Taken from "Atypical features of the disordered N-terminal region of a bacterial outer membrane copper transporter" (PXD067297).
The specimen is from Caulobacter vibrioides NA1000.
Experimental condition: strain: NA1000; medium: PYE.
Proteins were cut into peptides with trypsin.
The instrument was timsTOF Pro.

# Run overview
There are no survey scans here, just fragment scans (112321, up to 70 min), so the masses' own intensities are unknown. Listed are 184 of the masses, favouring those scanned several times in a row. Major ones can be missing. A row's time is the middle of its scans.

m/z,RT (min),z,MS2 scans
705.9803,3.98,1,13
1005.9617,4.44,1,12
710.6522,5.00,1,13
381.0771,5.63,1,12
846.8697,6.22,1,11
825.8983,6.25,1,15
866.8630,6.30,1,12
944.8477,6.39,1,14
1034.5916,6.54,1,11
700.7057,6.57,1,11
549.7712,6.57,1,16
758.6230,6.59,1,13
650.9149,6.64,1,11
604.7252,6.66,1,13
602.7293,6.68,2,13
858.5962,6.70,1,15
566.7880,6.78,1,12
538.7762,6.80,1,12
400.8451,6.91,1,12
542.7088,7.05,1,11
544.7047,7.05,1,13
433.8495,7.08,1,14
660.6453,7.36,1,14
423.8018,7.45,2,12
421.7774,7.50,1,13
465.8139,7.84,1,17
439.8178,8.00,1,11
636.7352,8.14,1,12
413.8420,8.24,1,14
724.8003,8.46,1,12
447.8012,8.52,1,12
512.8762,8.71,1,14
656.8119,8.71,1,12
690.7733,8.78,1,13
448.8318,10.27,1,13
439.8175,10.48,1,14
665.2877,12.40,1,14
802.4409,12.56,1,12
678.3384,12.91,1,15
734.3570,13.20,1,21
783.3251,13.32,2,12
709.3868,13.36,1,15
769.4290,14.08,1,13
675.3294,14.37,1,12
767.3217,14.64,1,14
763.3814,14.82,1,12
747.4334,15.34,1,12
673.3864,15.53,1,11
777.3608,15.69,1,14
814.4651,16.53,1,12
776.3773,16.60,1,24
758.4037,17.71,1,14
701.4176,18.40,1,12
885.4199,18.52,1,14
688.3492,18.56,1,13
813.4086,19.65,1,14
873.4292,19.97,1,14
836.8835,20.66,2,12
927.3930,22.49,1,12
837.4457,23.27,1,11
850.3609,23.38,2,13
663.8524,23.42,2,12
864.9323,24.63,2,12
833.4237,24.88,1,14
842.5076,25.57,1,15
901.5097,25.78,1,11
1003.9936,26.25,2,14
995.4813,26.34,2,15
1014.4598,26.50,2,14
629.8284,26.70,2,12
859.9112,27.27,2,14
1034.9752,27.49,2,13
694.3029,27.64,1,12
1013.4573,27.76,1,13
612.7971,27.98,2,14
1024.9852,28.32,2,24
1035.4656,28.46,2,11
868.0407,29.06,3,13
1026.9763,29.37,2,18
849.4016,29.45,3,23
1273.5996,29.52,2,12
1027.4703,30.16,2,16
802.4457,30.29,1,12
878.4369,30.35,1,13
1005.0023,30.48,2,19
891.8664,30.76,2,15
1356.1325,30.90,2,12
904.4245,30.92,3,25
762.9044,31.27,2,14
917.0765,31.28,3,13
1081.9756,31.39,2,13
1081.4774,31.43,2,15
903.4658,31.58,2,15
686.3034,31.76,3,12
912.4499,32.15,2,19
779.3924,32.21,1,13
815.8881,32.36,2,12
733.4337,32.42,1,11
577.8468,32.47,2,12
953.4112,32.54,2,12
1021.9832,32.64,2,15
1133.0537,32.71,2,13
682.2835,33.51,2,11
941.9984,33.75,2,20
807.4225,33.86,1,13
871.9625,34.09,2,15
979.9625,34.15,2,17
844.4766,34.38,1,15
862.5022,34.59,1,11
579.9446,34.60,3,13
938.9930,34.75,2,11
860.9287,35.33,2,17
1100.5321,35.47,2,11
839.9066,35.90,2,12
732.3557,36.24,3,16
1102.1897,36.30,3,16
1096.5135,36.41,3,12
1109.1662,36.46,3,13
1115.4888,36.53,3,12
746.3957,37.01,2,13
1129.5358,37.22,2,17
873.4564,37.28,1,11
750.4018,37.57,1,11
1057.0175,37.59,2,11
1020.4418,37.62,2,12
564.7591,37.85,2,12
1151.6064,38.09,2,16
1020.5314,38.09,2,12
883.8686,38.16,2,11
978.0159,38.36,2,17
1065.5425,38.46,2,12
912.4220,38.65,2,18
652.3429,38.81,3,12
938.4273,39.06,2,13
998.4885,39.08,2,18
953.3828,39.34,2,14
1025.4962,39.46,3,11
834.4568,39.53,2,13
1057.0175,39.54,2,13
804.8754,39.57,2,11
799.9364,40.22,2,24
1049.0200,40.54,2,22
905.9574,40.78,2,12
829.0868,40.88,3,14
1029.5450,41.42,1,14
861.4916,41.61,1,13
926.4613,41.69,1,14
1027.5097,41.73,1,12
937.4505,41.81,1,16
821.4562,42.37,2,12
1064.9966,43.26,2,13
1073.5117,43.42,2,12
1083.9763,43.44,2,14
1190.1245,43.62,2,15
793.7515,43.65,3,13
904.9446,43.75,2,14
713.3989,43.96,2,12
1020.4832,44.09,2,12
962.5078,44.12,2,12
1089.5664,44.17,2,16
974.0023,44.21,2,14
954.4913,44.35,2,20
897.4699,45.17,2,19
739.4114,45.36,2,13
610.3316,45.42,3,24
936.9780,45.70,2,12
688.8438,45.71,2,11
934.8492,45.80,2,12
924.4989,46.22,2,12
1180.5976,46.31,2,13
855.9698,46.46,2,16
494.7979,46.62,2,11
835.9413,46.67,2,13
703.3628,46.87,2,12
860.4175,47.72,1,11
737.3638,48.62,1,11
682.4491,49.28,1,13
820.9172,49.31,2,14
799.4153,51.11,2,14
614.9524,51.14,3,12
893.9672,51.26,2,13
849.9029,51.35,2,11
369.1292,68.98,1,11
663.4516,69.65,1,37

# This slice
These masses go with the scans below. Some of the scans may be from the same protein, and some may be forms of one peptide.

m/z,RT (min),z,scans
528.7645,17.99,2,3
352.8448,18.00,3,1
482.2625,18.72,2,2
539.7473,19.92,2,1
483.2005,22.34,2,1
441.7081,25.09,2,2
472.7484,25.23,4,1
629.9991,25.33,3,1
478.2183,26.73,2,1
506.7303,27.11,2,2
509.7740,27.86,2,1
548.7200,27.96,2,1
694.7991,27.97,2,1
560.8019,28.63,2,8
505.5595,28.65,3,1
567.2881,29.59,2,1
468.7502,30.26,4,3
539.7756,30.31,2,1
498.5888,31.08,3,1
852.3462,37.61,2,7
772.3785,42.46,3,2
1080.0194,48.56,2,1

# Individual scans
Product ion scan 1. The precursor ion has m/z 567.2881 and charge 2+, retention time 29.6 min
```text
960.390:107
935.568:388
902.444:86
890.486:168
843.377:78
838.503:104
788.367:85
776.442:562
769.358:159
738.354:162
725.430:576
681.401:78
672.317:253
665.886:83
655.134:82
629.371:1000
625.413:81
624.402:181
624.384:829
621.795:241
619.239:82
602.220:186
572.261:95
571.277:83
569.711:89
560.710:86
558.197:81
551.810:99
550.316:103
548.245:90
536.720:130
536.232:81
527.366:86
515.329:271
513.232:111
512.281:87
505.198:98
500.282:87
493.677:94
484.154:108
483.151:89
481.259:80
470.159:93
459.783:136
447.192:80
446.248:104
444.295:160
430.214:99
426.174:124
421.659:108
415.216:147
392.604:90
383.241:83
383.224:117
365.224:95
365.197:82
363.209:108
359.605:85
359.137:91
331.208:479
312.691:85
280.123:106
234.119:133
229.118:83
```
Leading candidate: DGANFNAIVGR
Posterior probability: 99%
Peak labels: y3 (331.208); y4 (444.295); y5 (515.329); y6 (629.371); y7 (776.442); y8 (890.486); y9++ (481.259); b5 (505.198); b6 (619.239); b9 (902.444); b6-NH3 (602.220)

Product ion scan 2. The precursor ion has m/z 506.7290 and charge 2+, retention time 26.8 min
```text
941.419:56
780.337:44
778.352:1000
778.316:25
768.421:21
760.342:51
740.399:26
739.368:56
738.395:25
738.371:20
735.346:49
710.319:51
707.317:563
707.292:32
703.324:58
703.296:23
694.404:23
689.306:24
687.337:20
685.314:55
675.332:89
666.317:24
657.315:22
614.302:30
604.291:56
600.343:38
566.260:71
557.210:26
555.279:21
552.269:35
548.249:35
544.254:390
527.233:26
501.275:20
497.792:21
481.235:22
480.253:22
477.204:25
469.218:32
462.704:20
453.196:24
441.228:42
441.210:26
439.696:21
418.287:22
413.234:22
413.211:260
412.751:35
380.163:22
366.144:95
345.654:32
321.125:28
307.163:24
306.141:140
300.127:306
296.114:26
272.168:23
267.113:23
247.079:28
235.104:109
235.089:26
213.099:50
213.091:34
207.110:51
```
Leading candidate: AYAYMLSHG
Posterior probability: 99%
Peak labels: y2 (213.099); y3 (300.127); y4 (413.211); y4++ (207.110); y5 (544.254); y6 (707.317); y7 (778.352); y8 (941.419); b2 (235.104); b3 (306.141); b8++ (469.218); y6-H2O (689.306); y7-H2O (760.342)

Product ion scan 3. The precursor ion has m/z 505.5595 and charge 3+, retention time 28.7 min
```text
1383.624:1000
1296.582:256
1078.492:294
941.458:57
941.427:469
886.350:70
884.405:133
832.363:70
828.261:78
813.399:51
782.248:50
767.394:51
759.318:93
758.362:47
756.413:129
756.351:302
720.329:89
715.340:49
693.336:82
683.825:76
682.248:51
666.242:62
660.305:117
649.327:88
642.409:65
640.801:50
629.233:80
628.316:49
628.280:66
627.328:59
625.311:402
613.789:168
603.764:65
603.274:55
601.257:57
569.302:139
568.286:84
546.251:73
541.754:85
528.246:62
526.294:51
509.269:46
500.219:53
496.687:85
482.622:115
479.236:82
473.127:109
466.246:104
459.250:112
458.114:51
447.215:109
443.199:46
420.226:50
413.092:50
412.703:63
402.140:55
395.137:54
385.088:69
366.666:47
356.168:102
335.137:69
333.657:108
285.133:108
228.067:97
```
Leading candidate: MSAFHGQMGMYVR
Posterior probability: 99%
Peak labels: y4 (568.286); y5 (625.311); y6 (756.351); y7 (884.405); y8 (941.427); y9 (1078.492); y11 (1296.582); y12 (1383.624); b7 (759.318); y3-NH3 (420.226); internal FH (285.133); internal AFH (356.168); internal SAFH (443.199)

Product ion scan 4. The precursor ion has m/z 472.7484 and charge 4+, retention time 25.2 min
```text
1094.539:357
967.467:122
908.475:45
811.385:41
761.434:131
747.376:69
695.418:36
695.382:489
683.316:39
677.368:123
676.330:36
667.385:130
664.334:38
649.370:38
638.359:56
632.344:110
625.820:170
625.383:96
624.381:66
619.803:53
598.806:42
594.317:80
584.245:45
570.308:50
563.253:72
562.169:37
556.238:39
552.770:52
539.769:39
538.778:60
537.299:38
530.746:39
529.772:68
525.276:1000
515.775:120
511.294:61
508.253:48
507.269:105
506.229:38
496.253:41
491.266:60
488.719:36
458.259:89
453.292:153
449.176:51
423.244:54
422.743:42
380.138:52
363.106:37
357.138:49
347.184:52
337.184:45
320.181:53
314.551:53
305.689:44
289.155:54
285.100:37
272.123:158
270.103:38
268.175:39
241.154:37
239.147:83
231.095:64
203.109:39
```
Leading candidate: VRPGDLGVDAM(ox)HINLHK
Posterior probability: 99%
Peak labels: y4 (511.294); y5 (624.381); y6 (761.434); y7 (908.475); y9 (1094.539); y11++ (625.820); b5 (525.276); b6 (638.359); b7 (695.382); b2-NH3 (239.147); b5-H2O (507.269); b5-NH3 (508.253); b7-H2O (677.368); a7 (667.385); internal GVD (272.123); internal M(ox)H (285.100)

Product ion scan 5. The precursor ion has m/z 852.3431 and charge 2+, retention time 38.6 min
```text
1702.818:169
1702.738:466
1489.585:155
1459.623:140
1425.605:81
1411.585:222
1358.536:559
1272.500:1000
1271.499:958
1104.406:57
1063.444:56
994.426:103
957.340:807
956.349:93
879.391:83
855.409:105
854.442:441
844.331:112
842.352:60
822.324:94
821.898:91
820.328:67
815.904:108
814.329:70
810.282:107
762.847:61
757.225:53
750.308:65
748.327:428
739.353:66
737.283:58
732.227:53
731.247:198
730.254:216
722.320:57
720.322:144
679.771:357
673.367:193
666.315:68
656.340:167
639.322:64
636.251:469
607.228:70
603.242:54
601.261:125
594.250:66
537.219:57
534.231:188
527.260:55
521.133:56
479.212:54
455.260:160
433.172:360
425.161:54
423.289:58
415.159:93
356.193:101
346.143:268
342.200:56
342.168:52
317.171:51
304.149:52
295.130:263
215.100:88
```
Leading candidate: DVMSPAFPEGPC(cam)MHE
Posterior probability: 80%
Peak labels: y6 (730.254); y8 (956.349); y11 (1271.499); y11++ (636.251); y12 (1358.536); y12++ (679.771); y13 (1489.585); b2 (215.100); b3 (346.143); b4 (433.172); b6 (601.261); b7 (748.327); b4-H2O (415.159); y11 iso1 (1272.500)

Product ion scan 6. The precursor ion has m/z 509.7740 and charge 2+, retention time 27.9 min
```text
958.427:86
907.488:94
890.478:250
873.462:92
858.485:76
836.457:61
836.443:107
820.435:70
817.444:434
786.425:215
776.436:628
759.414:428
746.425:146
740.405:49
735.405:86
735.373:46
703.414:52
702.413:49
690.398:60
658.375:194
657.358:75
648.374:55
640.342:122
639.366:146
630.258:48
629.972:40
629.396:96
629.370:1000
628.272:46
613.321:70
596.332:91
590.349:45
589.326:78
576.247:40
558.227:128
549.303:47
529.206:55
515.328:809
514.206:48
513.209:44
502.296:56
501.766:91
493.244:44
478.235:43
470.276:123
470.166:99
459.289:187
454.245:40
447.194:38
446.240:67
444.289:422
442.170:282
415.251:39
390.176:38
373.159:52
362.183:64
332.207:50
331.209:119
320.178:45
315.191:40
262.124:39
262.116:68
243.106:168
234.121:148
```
Relative to scan 1, the neutral mass is about 115.03 Da lighter. The peaks in common include scan 1's y3, y4, y5, y6, y7 and y8. Moved by the same mass: that scan's b5 to 390.176 (b4 here).
Leading candidate: GANFNAIVGR
Posterior probability: 99%
Peak labels: y3 (331.209); y4 (444.289); y5 (515.328); y6 (629.370); y6++ (315.191); y7 (776.436); y8 (890.478); b3 (243.106); b4 (390.176); y7-NH3 (759.414); y8-NH3 (873.462); b6-NH3 (558.227); a4 (362.183); internal NF-CO (234.121); internal NF (262.116); internal FNAI (446.240); internal ANFN (447.194)

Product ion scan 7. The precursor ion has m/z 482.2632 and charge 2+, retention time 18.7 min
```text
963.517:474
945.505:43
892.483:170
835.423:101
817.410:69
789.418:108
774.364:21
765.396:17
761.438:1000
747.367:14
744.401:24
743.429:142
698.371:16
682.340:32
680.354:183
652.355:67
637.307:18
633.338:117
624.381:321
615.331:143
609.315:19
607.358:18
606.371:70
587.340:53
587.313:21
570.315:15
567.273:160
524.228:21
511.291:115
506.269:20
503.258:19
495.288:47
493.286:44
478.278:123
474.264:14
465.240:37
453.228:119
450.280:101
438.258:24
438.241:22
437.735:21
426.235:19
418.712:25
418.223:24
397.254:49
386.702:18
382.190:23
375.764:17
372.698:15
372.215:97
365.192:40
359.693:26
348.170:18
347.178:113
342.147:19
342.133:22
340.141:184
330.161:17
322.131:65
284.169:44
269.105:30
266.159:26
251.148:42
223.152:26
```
Compared with scan 4, the neutral mass is about 924.45 Da lighter. Recurring here: scan 4's y4, y5 and y6.
Leading candidate: AMHINLHK
Posterior probability: 99%
Peak labels: y2 (284.169); y3 (397.254); y4 (511.291); y5 (624.381); y6 (761.438); y7 (892.483); b3 (340.141); b4 (453.228); b5 (567.273); b6 (680.354); b7 (817.410); y2-H2O (266.159); y4-H2O (493.286); y5-NH3 (607.358); y6-NH3 (744.401); b3-H2O (322.131); a6 (652.355); a7 (789.418); prec (963.517); internal HI-CO (223.152); internal HI (251.148); internal MH (269.105); internal HIN (365.192); internal MHI (382.190); internal HINL (478.278)

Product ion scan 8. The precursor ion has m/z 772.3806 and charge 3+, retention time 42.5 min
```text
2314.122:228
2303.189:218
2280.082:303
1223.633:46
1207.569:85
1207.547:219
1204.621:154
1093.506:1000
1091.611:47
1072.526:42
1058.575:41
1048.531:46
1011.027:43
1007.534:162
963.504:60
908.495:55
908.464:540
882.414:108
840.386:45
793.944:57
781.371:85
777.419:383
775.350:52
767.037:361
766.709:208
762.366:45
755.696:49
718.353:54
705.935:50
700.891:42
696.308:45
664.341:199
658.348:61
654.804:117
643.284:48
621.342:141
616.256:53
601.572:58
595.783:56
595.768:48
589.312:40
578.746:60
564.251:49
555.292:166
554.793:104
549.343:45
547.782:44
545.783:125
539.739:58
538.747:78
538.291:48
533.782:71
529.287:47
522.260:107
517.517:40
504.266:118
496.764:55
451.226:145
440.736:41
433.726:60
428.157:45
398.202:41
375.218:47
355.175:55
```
Leading candidate: LGDHVAAIMVTNPNTC(cam)GLFER
Posterior probability: 99%
Peak labels: y3 (451.226); y5 (621.342); y6 (781.371); y7 (882.414); y9 (1093.506); y10 (1207.547); y11++ (654.804); b5 (522.260); b7 (664.341); b8 (777.419); b9 (908.464); b10 (1007.534); b10++ (504.266); b11++ (554.793); y9-NH3++ (538.747); y10-NH3++ (595.768); b11-H2O++ (545.783); b12-H2O (1204.621); prec-NH3+++ (766.709); internal PNTC(cam)GL (643.284); prec-NH3+++ iso1 (767.037)

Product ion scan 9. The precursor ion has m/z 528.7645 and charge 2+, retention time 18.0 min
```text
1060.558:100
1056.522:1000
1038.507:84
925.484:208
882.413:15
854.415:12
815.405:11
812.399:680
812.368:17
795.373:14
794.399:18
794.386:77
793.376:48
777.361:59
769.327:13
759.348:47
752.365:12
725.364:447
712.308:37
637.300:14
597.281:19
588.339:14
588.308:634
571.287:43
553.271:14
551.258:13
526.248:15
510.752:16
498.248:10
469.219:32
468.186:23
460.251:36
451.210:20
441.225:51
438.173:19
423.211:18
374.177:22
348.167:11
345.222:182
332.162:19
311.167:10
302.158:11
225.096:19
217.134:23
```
Leading candidate: MLSHGADGLR
Posterior probability: 99%
Peak labels: y3 (345.222); y4 (460.251); y6 (588.308); y7 (725.364); y8 (812.399); y9 (925.484); b3 (332.162); b4 (469.219); b5 (526.248); b6 (597.281); b7 (712.308); b8 (769.327); b9 (882.413); y6-NH3 (571.287); y8-H2O (794.386); y8-NH3 (795.373); b4-H2O (451.210); a2 (217.134); a4 (441.225); a5 (498.248); a9 (854.415); prec (1056.522); internal SH (225.096)

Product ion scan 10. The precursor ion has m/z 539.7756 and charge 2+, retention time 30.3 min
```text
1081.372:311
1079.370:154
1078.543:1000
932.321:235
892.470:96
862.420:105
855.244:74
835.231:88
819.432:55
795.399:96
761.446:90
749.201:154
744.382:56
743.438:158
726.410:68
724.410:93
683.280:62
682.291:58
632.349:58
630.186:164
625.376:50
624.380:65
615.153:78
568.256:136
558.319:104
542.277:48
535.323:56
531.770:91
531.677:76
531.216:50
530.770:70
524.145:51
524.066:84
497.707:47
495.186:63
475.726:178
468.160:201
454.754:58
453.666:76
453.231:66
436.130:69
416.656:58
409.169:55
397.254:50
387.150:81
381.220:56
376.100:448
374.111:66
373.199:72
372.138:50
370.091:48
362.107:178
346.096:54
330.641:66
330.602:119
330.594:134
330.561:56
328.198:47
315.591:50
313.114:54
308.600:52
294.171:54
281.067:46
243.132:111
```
Compared with scan 7, this peptide measures about 115.02 Da heavier. Shared peaks include scan 7's y3, y5, y6 and y7. Shifted by that mass: that scan's b4 to 568.256 (b5 here), b5 to 682.291 (b6 here).
Leading candidate: DAMHINLHK
Posterior probability: 75%
Peak labels: y3 (397.254); y5 (624.380); y6 (761.446); y6++ (381.220); y7 (892.470); b5 (568.256); b6 (682.291); prec-H2O++ (530.770); prec (1078.543)

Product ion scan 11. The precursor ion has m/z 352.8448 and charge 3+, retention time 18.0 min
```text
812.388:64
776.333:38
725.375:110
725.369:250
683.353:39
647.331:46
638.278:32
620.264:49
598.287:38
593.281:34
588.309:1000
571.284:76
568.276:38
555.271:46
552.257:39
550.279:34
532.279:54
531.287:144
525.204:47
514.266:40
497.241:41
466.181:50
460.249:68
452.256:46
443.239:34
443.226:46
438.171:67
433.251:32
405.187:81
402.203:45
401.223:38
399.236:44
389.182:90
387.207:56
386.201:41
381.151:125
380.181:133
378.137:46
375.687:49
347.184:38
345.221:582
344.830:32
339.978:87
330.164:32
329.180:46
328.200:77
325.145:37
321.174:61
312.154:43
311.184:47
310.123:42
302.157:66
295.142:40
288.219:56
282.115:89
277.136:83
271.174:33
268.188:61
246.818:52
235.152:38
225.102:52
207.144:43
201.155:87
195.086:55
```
The same neutral mass as scan 9, at another charge and at about the same time. Shared peaks include that scan's y3, y4, y6, y7 and y8.
Leading candidate: MLSHGADGLR
Posterior probability: 99%
Peak labels: y3 (345.221); y4 (460.249); y5 (531.287); y6 (588.309); y7 (725.369); y8 (812.388); y2-NH3 (271.174); y3-NH3 (328.200); y4-NH3 (443.226); y5-NH3 (514.266); y6-NH3 (571.284); internal HG (195.086); internal HGAD (381.151)

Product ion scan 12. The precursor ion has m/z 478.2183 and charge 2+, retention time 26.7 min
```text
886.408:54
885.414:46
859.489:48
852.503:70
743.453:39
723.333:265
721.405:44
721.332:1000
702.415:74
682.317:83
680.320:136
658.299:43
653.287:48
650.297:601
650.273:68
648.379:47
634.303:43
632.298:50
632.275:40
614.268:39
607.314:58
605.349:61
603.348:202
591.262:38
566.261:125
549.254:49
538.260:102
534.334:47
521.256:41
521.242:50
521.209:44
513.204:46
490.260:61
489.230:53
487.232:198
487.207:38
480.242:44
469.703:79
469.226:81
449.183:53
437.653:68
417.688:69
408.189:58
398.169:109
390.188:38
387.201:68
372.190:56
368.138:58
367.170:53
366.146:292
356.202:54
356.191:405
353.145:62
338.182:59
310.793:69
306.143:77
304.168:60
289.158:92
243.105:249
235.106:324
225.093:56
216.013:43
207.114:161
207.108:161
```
Relative to scan 2, this peptide measures about 57.02 Da lighter. Recurring here: scan 2's b2 and b3. Shifted by that mass: scan 2's y3 to 243.105 (y2 here), y4 to 356.191 (y3 here), y5 to 487.232 (y4 here), y6 to 650.297 (y5 here), y7 to 721.332 (y6 here).
Leading candidate: AYAYMLSH
Posterior probability: 99%
Peak labels: y2 (243.105); y3 (356.191); y4 (487.232); y5 (650.297); y6 (721.332); b2 (235.106); b3 (306.143); y3-H2O (338.182); y4-H2O (469.226); y5-H2O (632.275); a2 (207.114); prec-NH3++ (469.703); internal AYM (366.146); internal YAY (398.169)

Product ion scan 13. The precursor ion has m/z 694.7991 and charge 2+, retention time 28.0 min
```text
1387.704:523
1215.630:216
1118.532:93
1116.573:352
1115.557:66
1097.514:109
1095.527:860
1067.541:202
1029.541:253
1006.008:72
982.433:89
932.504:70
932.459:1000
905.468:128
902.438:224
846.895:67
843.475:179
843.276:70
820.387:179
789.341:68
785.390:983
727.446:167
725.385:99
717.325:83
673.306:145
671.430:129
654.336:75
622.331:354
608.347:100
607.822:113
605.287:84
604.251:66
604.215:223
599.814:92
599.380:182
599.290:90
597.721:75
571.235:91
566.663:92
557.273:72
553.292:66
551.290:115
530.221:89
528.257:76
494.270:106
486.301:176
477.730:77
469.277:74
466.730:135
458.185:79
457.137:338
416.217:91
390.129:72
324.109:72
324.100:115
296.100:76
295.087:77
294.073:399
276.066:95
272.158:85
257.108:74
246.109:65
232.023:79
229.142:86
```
Leading candidate: LTHAAGAYFYC(cam)D
Posterior probability: 99%
Peak labels: y2 (294.073); y3 (457.137); b5 (494.270); b6 (551.290); b7 (622.331); b8 (785.390); b9 (932.459); b9++ (466.730); b10 (1095.527); y2-H2O (276.066); internal YC(cam) (324.100)

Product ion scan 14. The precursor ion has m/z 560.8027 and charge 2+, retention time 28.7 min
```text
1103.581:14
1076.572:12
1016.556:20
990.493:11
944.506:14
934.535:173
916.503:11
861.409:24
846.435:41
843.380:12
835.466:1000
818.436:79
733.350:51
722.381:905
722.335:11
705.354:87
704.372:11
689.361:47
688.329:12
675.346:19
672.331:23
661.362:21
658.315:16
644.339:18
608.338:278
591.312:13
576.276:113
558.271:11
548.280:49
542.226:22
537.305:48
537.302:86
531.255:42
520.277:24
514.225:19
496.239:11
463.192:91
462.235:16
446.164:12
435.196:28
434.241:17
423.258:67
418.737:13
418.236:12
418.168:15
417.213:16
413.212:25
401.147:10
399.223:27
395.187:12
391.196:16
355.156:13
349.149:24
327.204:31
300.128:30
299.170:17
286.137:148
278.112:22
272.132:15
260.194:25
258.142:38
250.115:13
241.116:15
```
Leading candidate: DAVLNANYIK
Posterior probability: 99%
Peak labels: y2 (260.194); y3 (423.258); y4 (537.302); y5 (608.338); y6 (722.381); y7 (835.466); y7++ (418.236); y8 (934.535); b3 (286.137); b4 (399.223); b8 (861.409); y4-NH3 (520.277); y5-NH3 (591.312); y6-NH3 (705.354); y7-NH3 (818.436); b5-NH3 (496.239); a3 (258.142); internal NY-CO (250.115); internal NY (278.112); internal LNA (299.170); internal NAN (300.128); internal VLN (327.204); internal ANY (349.149); internal NYI (391.196); internal LNAN (413.212); internal ANYI (462.235); internal NANY (463.192)

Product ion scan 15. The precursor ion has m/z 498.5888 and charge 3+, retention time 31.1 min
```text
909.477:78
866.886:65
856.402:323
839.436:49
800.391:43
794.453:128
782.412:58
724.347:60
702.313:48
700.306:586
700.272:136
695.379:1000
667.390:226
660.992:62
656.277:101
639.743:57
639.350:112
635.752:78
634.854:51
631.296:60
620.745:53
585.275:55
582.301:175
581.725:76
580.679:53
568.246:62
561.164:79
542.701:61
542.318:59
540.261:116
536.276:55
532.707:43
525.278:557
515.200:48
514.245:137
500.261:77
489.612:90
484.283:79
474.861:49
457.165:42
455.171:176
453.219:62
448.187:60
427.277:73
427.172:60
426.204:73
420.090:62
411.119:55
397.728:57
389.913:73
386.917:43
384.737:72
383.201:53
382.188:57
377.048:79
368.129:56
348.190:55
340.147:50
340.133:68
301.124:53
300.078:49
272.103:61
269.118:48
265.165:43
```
Relative to scan 4, the neutral mass is about 394.22 Da lighter. The peaks in common include scan 4's b5 and b7. Shifted by that mass: that scan's y7 to 514.245 (y4 here), y9 to 700.306 (y6 here).
Leading candidate: VRPGDLGVDAMHIN
Posterior probability: 99%
Peak labels: y3 (383.201); y4 (514.245); y5 (585.275); y6 (700.306); y8 (856.402); b5 (525.278); b7 (695.379); b7++ (348.190); b8 (794.453); b8++ (397.728); b9 (909.477); y5-NH3 (568.246); a7 (667.390); internal MHI (382.188); internal DAMH (455.171)

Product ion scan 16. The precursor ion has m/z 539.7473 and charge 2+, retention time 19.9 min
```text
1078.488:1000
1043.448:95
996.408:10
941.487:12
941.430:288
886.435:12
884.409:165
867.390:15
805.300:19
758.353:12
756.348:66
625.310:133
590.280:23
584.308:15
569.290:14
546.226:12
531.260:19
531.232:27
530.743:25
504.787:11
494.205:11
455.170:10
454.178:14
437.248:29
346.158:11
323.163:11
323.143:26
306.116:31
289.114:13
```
Compared with scan 3, this peptide measures about 436.18 Da lighter. Shared peaks include that scan's y5, y6, y7 and y8. Shifted by that mass: that scan's b7 to 323.143 (b3 here).
Leading candidate: HGQMGMYVR
Posterior probability: 99%
Peak labels: y3 (437.248); y5 (625.310); y6 (756.348); y7 (884.409); y8 (941.430); b3 (323.143); b4 (454.178); b7 (805.300); y7-NH3 (867.390); b3-NH3 (306.116); prec-H2O++ (530.743); prec-NH3++ (531.232); prec (1078.488)

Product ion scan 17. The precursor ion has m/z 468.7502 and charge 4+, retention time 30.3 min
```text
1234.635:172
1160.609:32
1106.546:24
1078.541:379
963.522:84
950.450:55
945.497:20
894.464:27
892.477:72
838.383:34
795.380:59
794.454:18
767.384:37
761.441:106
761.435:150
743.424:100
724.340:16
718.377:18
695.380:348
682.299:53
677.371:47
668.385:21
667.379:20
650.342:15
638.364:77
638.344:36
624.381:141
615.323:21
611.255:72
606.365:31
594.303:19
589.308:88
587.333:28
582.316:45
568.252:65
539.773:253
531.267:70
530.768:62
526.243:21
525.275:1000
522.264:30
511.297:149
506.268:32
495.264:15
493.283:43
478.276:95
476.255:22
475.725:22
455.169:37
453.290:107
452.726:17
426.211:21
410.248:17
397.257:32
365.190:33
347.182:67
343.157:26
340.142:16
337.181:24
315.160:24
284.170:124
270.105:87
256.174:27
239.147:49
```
Compared with scan 4, the neutral mass is about 15.99 Da lighter. Shared peaks include scan 4's b5, b6, b7, y4, y5 and y6. Shifted by that mass: scan 4's y7 to 892.477, y9 to 1078.541.
Leading candidate: VRPGDLGVDAMHINLHK
Posterior probability: 99%
Peak labels: y2 (284.170); y3 (397.257); y4 (511.297); y5 (624.381); y6 (761.441); y7 (892.477); y8 (963.522); y9 (1078.541); y9++ (539.773); y10++ (589.308); y11 (1234.635); b2 (256.174); b4 (410.248); b5 (525.275); b6 (638.364); b7 (695.380); b8 (794.454); y4-H2O (493.283); y9-H2O++ (530.768); y9-NH3++ (531.267); b2-NH3 (239.147); b7-H2O (677.371); internal PGD (270.105); internal AMH (340.142); internal GDLG (343.157); internal HIN (365.190); internal DAMH (455.169); internal HINL (478.276)

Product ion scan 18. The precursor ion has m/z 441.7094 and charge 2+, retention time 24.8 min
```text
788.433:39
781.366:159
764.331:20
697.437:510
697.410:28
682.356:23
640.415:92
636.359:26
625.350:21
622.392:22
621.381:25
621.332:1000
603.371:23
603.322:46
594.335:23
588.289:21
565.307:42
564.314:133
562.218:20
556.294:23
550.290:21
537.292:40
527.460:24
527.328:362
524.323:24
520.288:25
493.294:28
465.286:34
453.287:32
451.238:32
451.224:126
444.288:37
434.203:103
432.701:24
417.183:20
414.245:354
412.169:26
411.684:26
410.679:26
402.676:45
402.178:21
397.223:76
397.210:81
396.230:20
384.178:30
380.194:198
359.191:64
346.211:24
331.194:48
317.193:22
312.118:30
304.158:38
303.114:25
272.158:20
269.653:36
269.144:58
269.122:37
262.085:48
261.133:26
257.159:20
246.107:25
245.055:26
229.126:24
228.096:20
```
Relative to scan 8, the neutral mass is about 1432.72 Da lighter. Shared peaks include that scan's y3, y5 and y6.
Leading candidate: TC(cam)GLFER
Posterior probability: 99%
Peak labels: y2 (304.158); y3 (451.224); y4 (564.314); y5 (621.332); y6 (781.366); b2 (262.085); y3-NH3 (434.203); y5-H2O (603.322); y6-NH3 (764.331); prec-H2O++ (432.701)

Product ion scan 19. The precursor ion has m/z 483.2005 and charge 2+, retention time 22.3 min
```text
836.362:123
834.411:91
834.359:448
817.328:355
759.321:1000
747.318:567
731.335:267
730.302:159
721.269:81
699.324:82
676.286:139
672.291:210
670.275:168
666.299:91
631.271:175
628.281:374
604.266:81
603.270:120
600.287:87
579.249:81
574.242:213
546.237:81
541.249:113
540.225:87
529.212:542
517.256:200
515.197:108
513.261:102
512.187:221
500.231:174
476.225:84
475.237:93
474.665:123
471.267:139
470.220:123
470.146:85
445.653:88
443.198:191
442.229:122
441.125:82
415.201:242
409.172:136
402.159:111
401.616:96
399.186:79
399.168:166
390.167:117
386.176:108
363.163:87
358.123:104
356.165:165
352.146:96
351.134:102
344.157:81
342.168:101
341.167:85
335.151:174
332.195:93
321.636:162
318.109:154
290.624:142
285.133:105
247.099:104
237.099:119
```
Relative to scan 3, this peptide measures about 549.27 Da lighter. Shared peaks include scan 3's b7. Shifted by that mass: that scan's y9 to 529.212 (y5 here), y11 to 747.318 (y7 here), y12 to 834.359 (y8 here).
Leading candidate: MSAFHGQMG
Posterior probability: 99%
Peak labels: y5 (529.212); y6 (676.286); y7 (747.318); y8 (834.359); b5 (574.242); b6 (631.271); b7 (759.321); y3-NH3 (318.109); y5-NH3 (512.187); y7-NH3 (730.302); y8-NH3 (817.328); y8-NH3++ (409.172); a6 (603.270)

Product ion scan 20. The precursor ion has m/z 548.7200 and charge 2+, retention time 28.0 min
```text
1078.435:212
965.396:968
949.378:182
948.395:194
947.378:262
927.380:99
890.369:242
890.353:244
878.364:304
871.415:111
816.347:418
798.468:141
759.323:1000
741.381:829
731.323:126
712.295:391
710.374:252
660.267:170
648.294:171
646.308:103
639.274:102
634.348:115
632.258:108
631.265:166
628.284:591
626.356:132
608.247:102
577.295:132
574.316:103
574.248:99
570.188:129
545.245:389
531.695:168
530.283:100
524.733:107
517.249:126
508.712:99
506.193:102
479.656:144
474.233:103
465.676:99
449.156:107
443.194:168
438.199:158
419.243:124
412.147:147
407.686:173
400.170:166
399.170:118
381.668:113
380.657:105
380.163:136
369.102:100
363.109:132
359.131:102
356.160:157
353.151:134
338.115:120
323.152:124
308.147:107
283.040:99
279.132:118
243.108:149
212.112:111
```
Compared with scan 19, this peptide measures about 131.04 Da heavier. The peaks in common include scan 19's b5, b6 and b7. Moved by the same mass: scan 19's y5 to 660.267 (y6 here), y7 to 878.364 (y8 here), y8 to 965.396 (y9 here).
Leading candidate: MSAFHGQMGM
Posterior probability: 99%
Peak labels: y3 (338.115); y6 (660.267); y8 (878.364); y9 (965.396); b5 (574.248); b6 (631.265); b7 (759.323); b7++ (380.163); b8 (890.369); b9 (947.378); y4-NH3 (449.156); b9-NH3++ (465.676)

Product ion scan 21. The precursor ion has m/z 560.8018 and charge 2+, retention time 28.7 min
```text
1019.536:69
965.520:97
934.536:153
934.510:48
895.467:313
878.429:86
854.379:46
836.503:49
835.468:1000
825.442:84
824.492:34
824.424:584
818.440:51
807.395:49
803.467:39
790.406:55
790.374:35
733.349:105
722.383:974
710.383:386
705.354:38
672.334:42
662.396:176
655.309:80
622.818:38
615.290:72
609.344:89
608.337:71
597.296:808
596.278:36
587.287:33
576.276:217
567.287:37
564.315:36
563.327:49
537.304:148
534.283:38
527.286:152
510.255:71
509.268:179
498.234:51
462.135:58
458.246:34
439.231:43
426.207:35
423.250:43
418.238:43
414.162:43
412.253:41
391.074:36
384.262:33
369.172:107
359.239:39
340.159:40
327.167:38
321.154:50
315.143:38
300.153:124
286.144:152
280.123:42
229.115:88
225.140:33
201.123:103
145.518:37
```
The same precursor as scan 14 and at about the same time. The peaks in common include that scan's y4, y5, y6, y7, y7++ and y8.
Leading candidate: DAVLNANYIK
Posterior probability: 99%
Peak labels: y4 (537.304); y5 (608.337); y6 (722.383); y7 (835.468); y7++ (418.238); y8 (934.536); y6-NH3 (705.354); y7-NH3 (818.440)

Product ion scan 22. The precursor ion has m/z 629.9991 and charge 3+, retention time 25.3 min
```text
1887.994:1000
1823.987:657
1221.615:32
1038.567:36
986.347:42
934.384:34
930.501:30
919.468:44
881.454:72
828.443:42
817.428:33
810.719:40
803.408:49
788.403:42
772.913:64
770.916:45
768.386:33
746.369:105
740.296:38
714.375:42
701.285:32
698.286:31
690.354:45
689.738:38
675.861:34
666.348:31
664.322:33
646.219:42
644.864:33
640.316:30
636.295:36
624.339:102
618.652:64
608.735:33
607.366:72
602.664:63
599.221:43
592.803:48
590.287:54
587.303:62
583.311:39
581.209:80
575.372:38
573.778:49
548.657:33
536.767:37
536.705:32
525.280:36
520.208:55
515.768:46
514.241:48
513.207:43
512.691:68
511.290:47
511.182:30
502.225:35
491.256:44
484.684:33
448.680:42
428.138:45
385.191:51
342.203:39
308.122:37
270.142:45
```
Leading candidate: VRPGDLGVDAM(ox)HINLHK
Posterior probability: 90%
Peak labels: y4 (511.290); y14++ (768.386); b5 (525.280); b14++ (746.369); y5-NH3 (607.366); prec (1887.994)

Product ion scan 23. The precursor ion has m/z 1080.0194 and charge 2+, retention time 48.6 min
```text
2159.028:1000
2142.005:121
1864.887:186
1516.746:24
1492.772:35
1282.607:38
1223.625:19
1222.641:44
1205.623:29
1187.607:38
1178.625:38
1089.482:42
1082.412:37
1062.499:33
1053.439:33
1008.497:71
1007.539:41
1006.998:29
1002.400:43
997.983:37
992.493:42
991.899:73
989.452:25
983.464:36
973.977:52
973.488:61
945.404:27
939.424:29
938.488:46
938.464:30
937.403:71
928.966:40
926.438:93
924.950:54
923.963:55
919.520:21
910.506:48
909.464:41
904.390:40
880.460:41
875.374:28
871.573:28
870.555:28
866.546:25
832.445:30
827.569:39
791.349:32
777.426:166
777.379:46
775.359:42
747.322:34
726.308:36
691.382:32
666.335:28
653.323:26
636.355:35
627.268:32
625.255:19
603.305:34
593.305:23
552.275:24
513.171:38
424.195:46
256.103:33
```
Against scan 8, this peptide measures about 156.10 Da lighter. Recurring here: scan 8's b8 and b10. Moved by the same mass: scan 8's y7 to 726.308 (y6 here), y9 to 937.403 (y8 here).
Leading candidate: LGDHVAAIMVTNPNTC(cam)GLFE
Posterior probability: 85%
Peak labels: y5 (625.255); y6 (726.308); y8 (937.403); b6 (593.305); b8 (777.426); b10 (1007.539); b12 (1222.641); b18 (1864.887); b12-NH3++ (603.305); b15-H2O (1516.746); b18-H2O++ (923.963); b19-NH3++ (997.983); prec (2159.028)

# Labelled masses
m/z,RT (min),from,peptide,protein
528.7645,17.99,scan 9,MLSHGADGLR,gcvPB
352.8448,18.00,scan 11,MLSHGADGLR,gcvPB
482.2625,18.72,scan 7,AMHINLHK,gcvPB
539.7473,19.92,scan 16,HGQMGMYVR,gcvPB
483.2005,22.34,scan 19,MSAFHGQMG,gcvPB
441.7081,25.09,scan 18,TC(cam)GLFER,gcvPB
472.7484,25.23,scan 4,VRPGDLGVDAM(ox)HINLHK,gcvPB
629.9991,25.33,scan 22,VRPGDLGVDAM(ox)HINLHK,gcvPB
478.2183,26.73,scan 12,AYAYMLSH,gcvPB
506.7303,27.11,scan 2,AYAYMLSHG,gcvPB
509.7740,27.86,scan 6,GANFNAIVGR,gcvPB
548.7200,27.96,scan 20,MSAFHGQMGM,gcvPB
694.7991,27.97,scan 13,LTHAAGAYFYC(cam)D,gcvPB
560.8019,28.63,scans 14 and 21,DAVLNANYIK,gcvPB
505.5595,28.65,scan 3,MSAFHGQMGMYVR,gcvPB
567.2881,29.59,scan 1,DGANFNAIVGR,gcvPB
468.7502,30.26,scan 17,VRPGDLGVDAMHINLHK,gcvPB
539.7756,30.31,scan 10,DAMHINLHK (uncertain),"gcvPB, if the peptide is right"
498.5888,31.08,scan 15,VRPGDLGVDAMHIN,gcvPB
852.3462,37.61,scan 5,DVMSPAFPEGPC(cam)MHE (uncertain),"gcvPB, if the peptide is right"
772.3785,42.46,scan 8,LGDHVAAIMVTNPNTC(cam)GLFER,gcvPB
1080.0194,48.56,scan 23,LGDHVAAIMVTNPNTC(cam)GLFE,gcvPB

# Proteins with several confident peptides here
- Scans 1, 2, 3, 4, 6, 7, 8, 9, 11, 12, 13, 14, 15, 16, 17, 18, 19, 20, 21, 22 and 23: 17 peptides of Probable glycine dehydrogenase (decarboxylating) subunit 2 (gcvPB, Q9A354). These scans cover residues 230-250, 258-296, 352-378 and 383-392 of its 524 residues. Scans 5 and 10 may belong here too.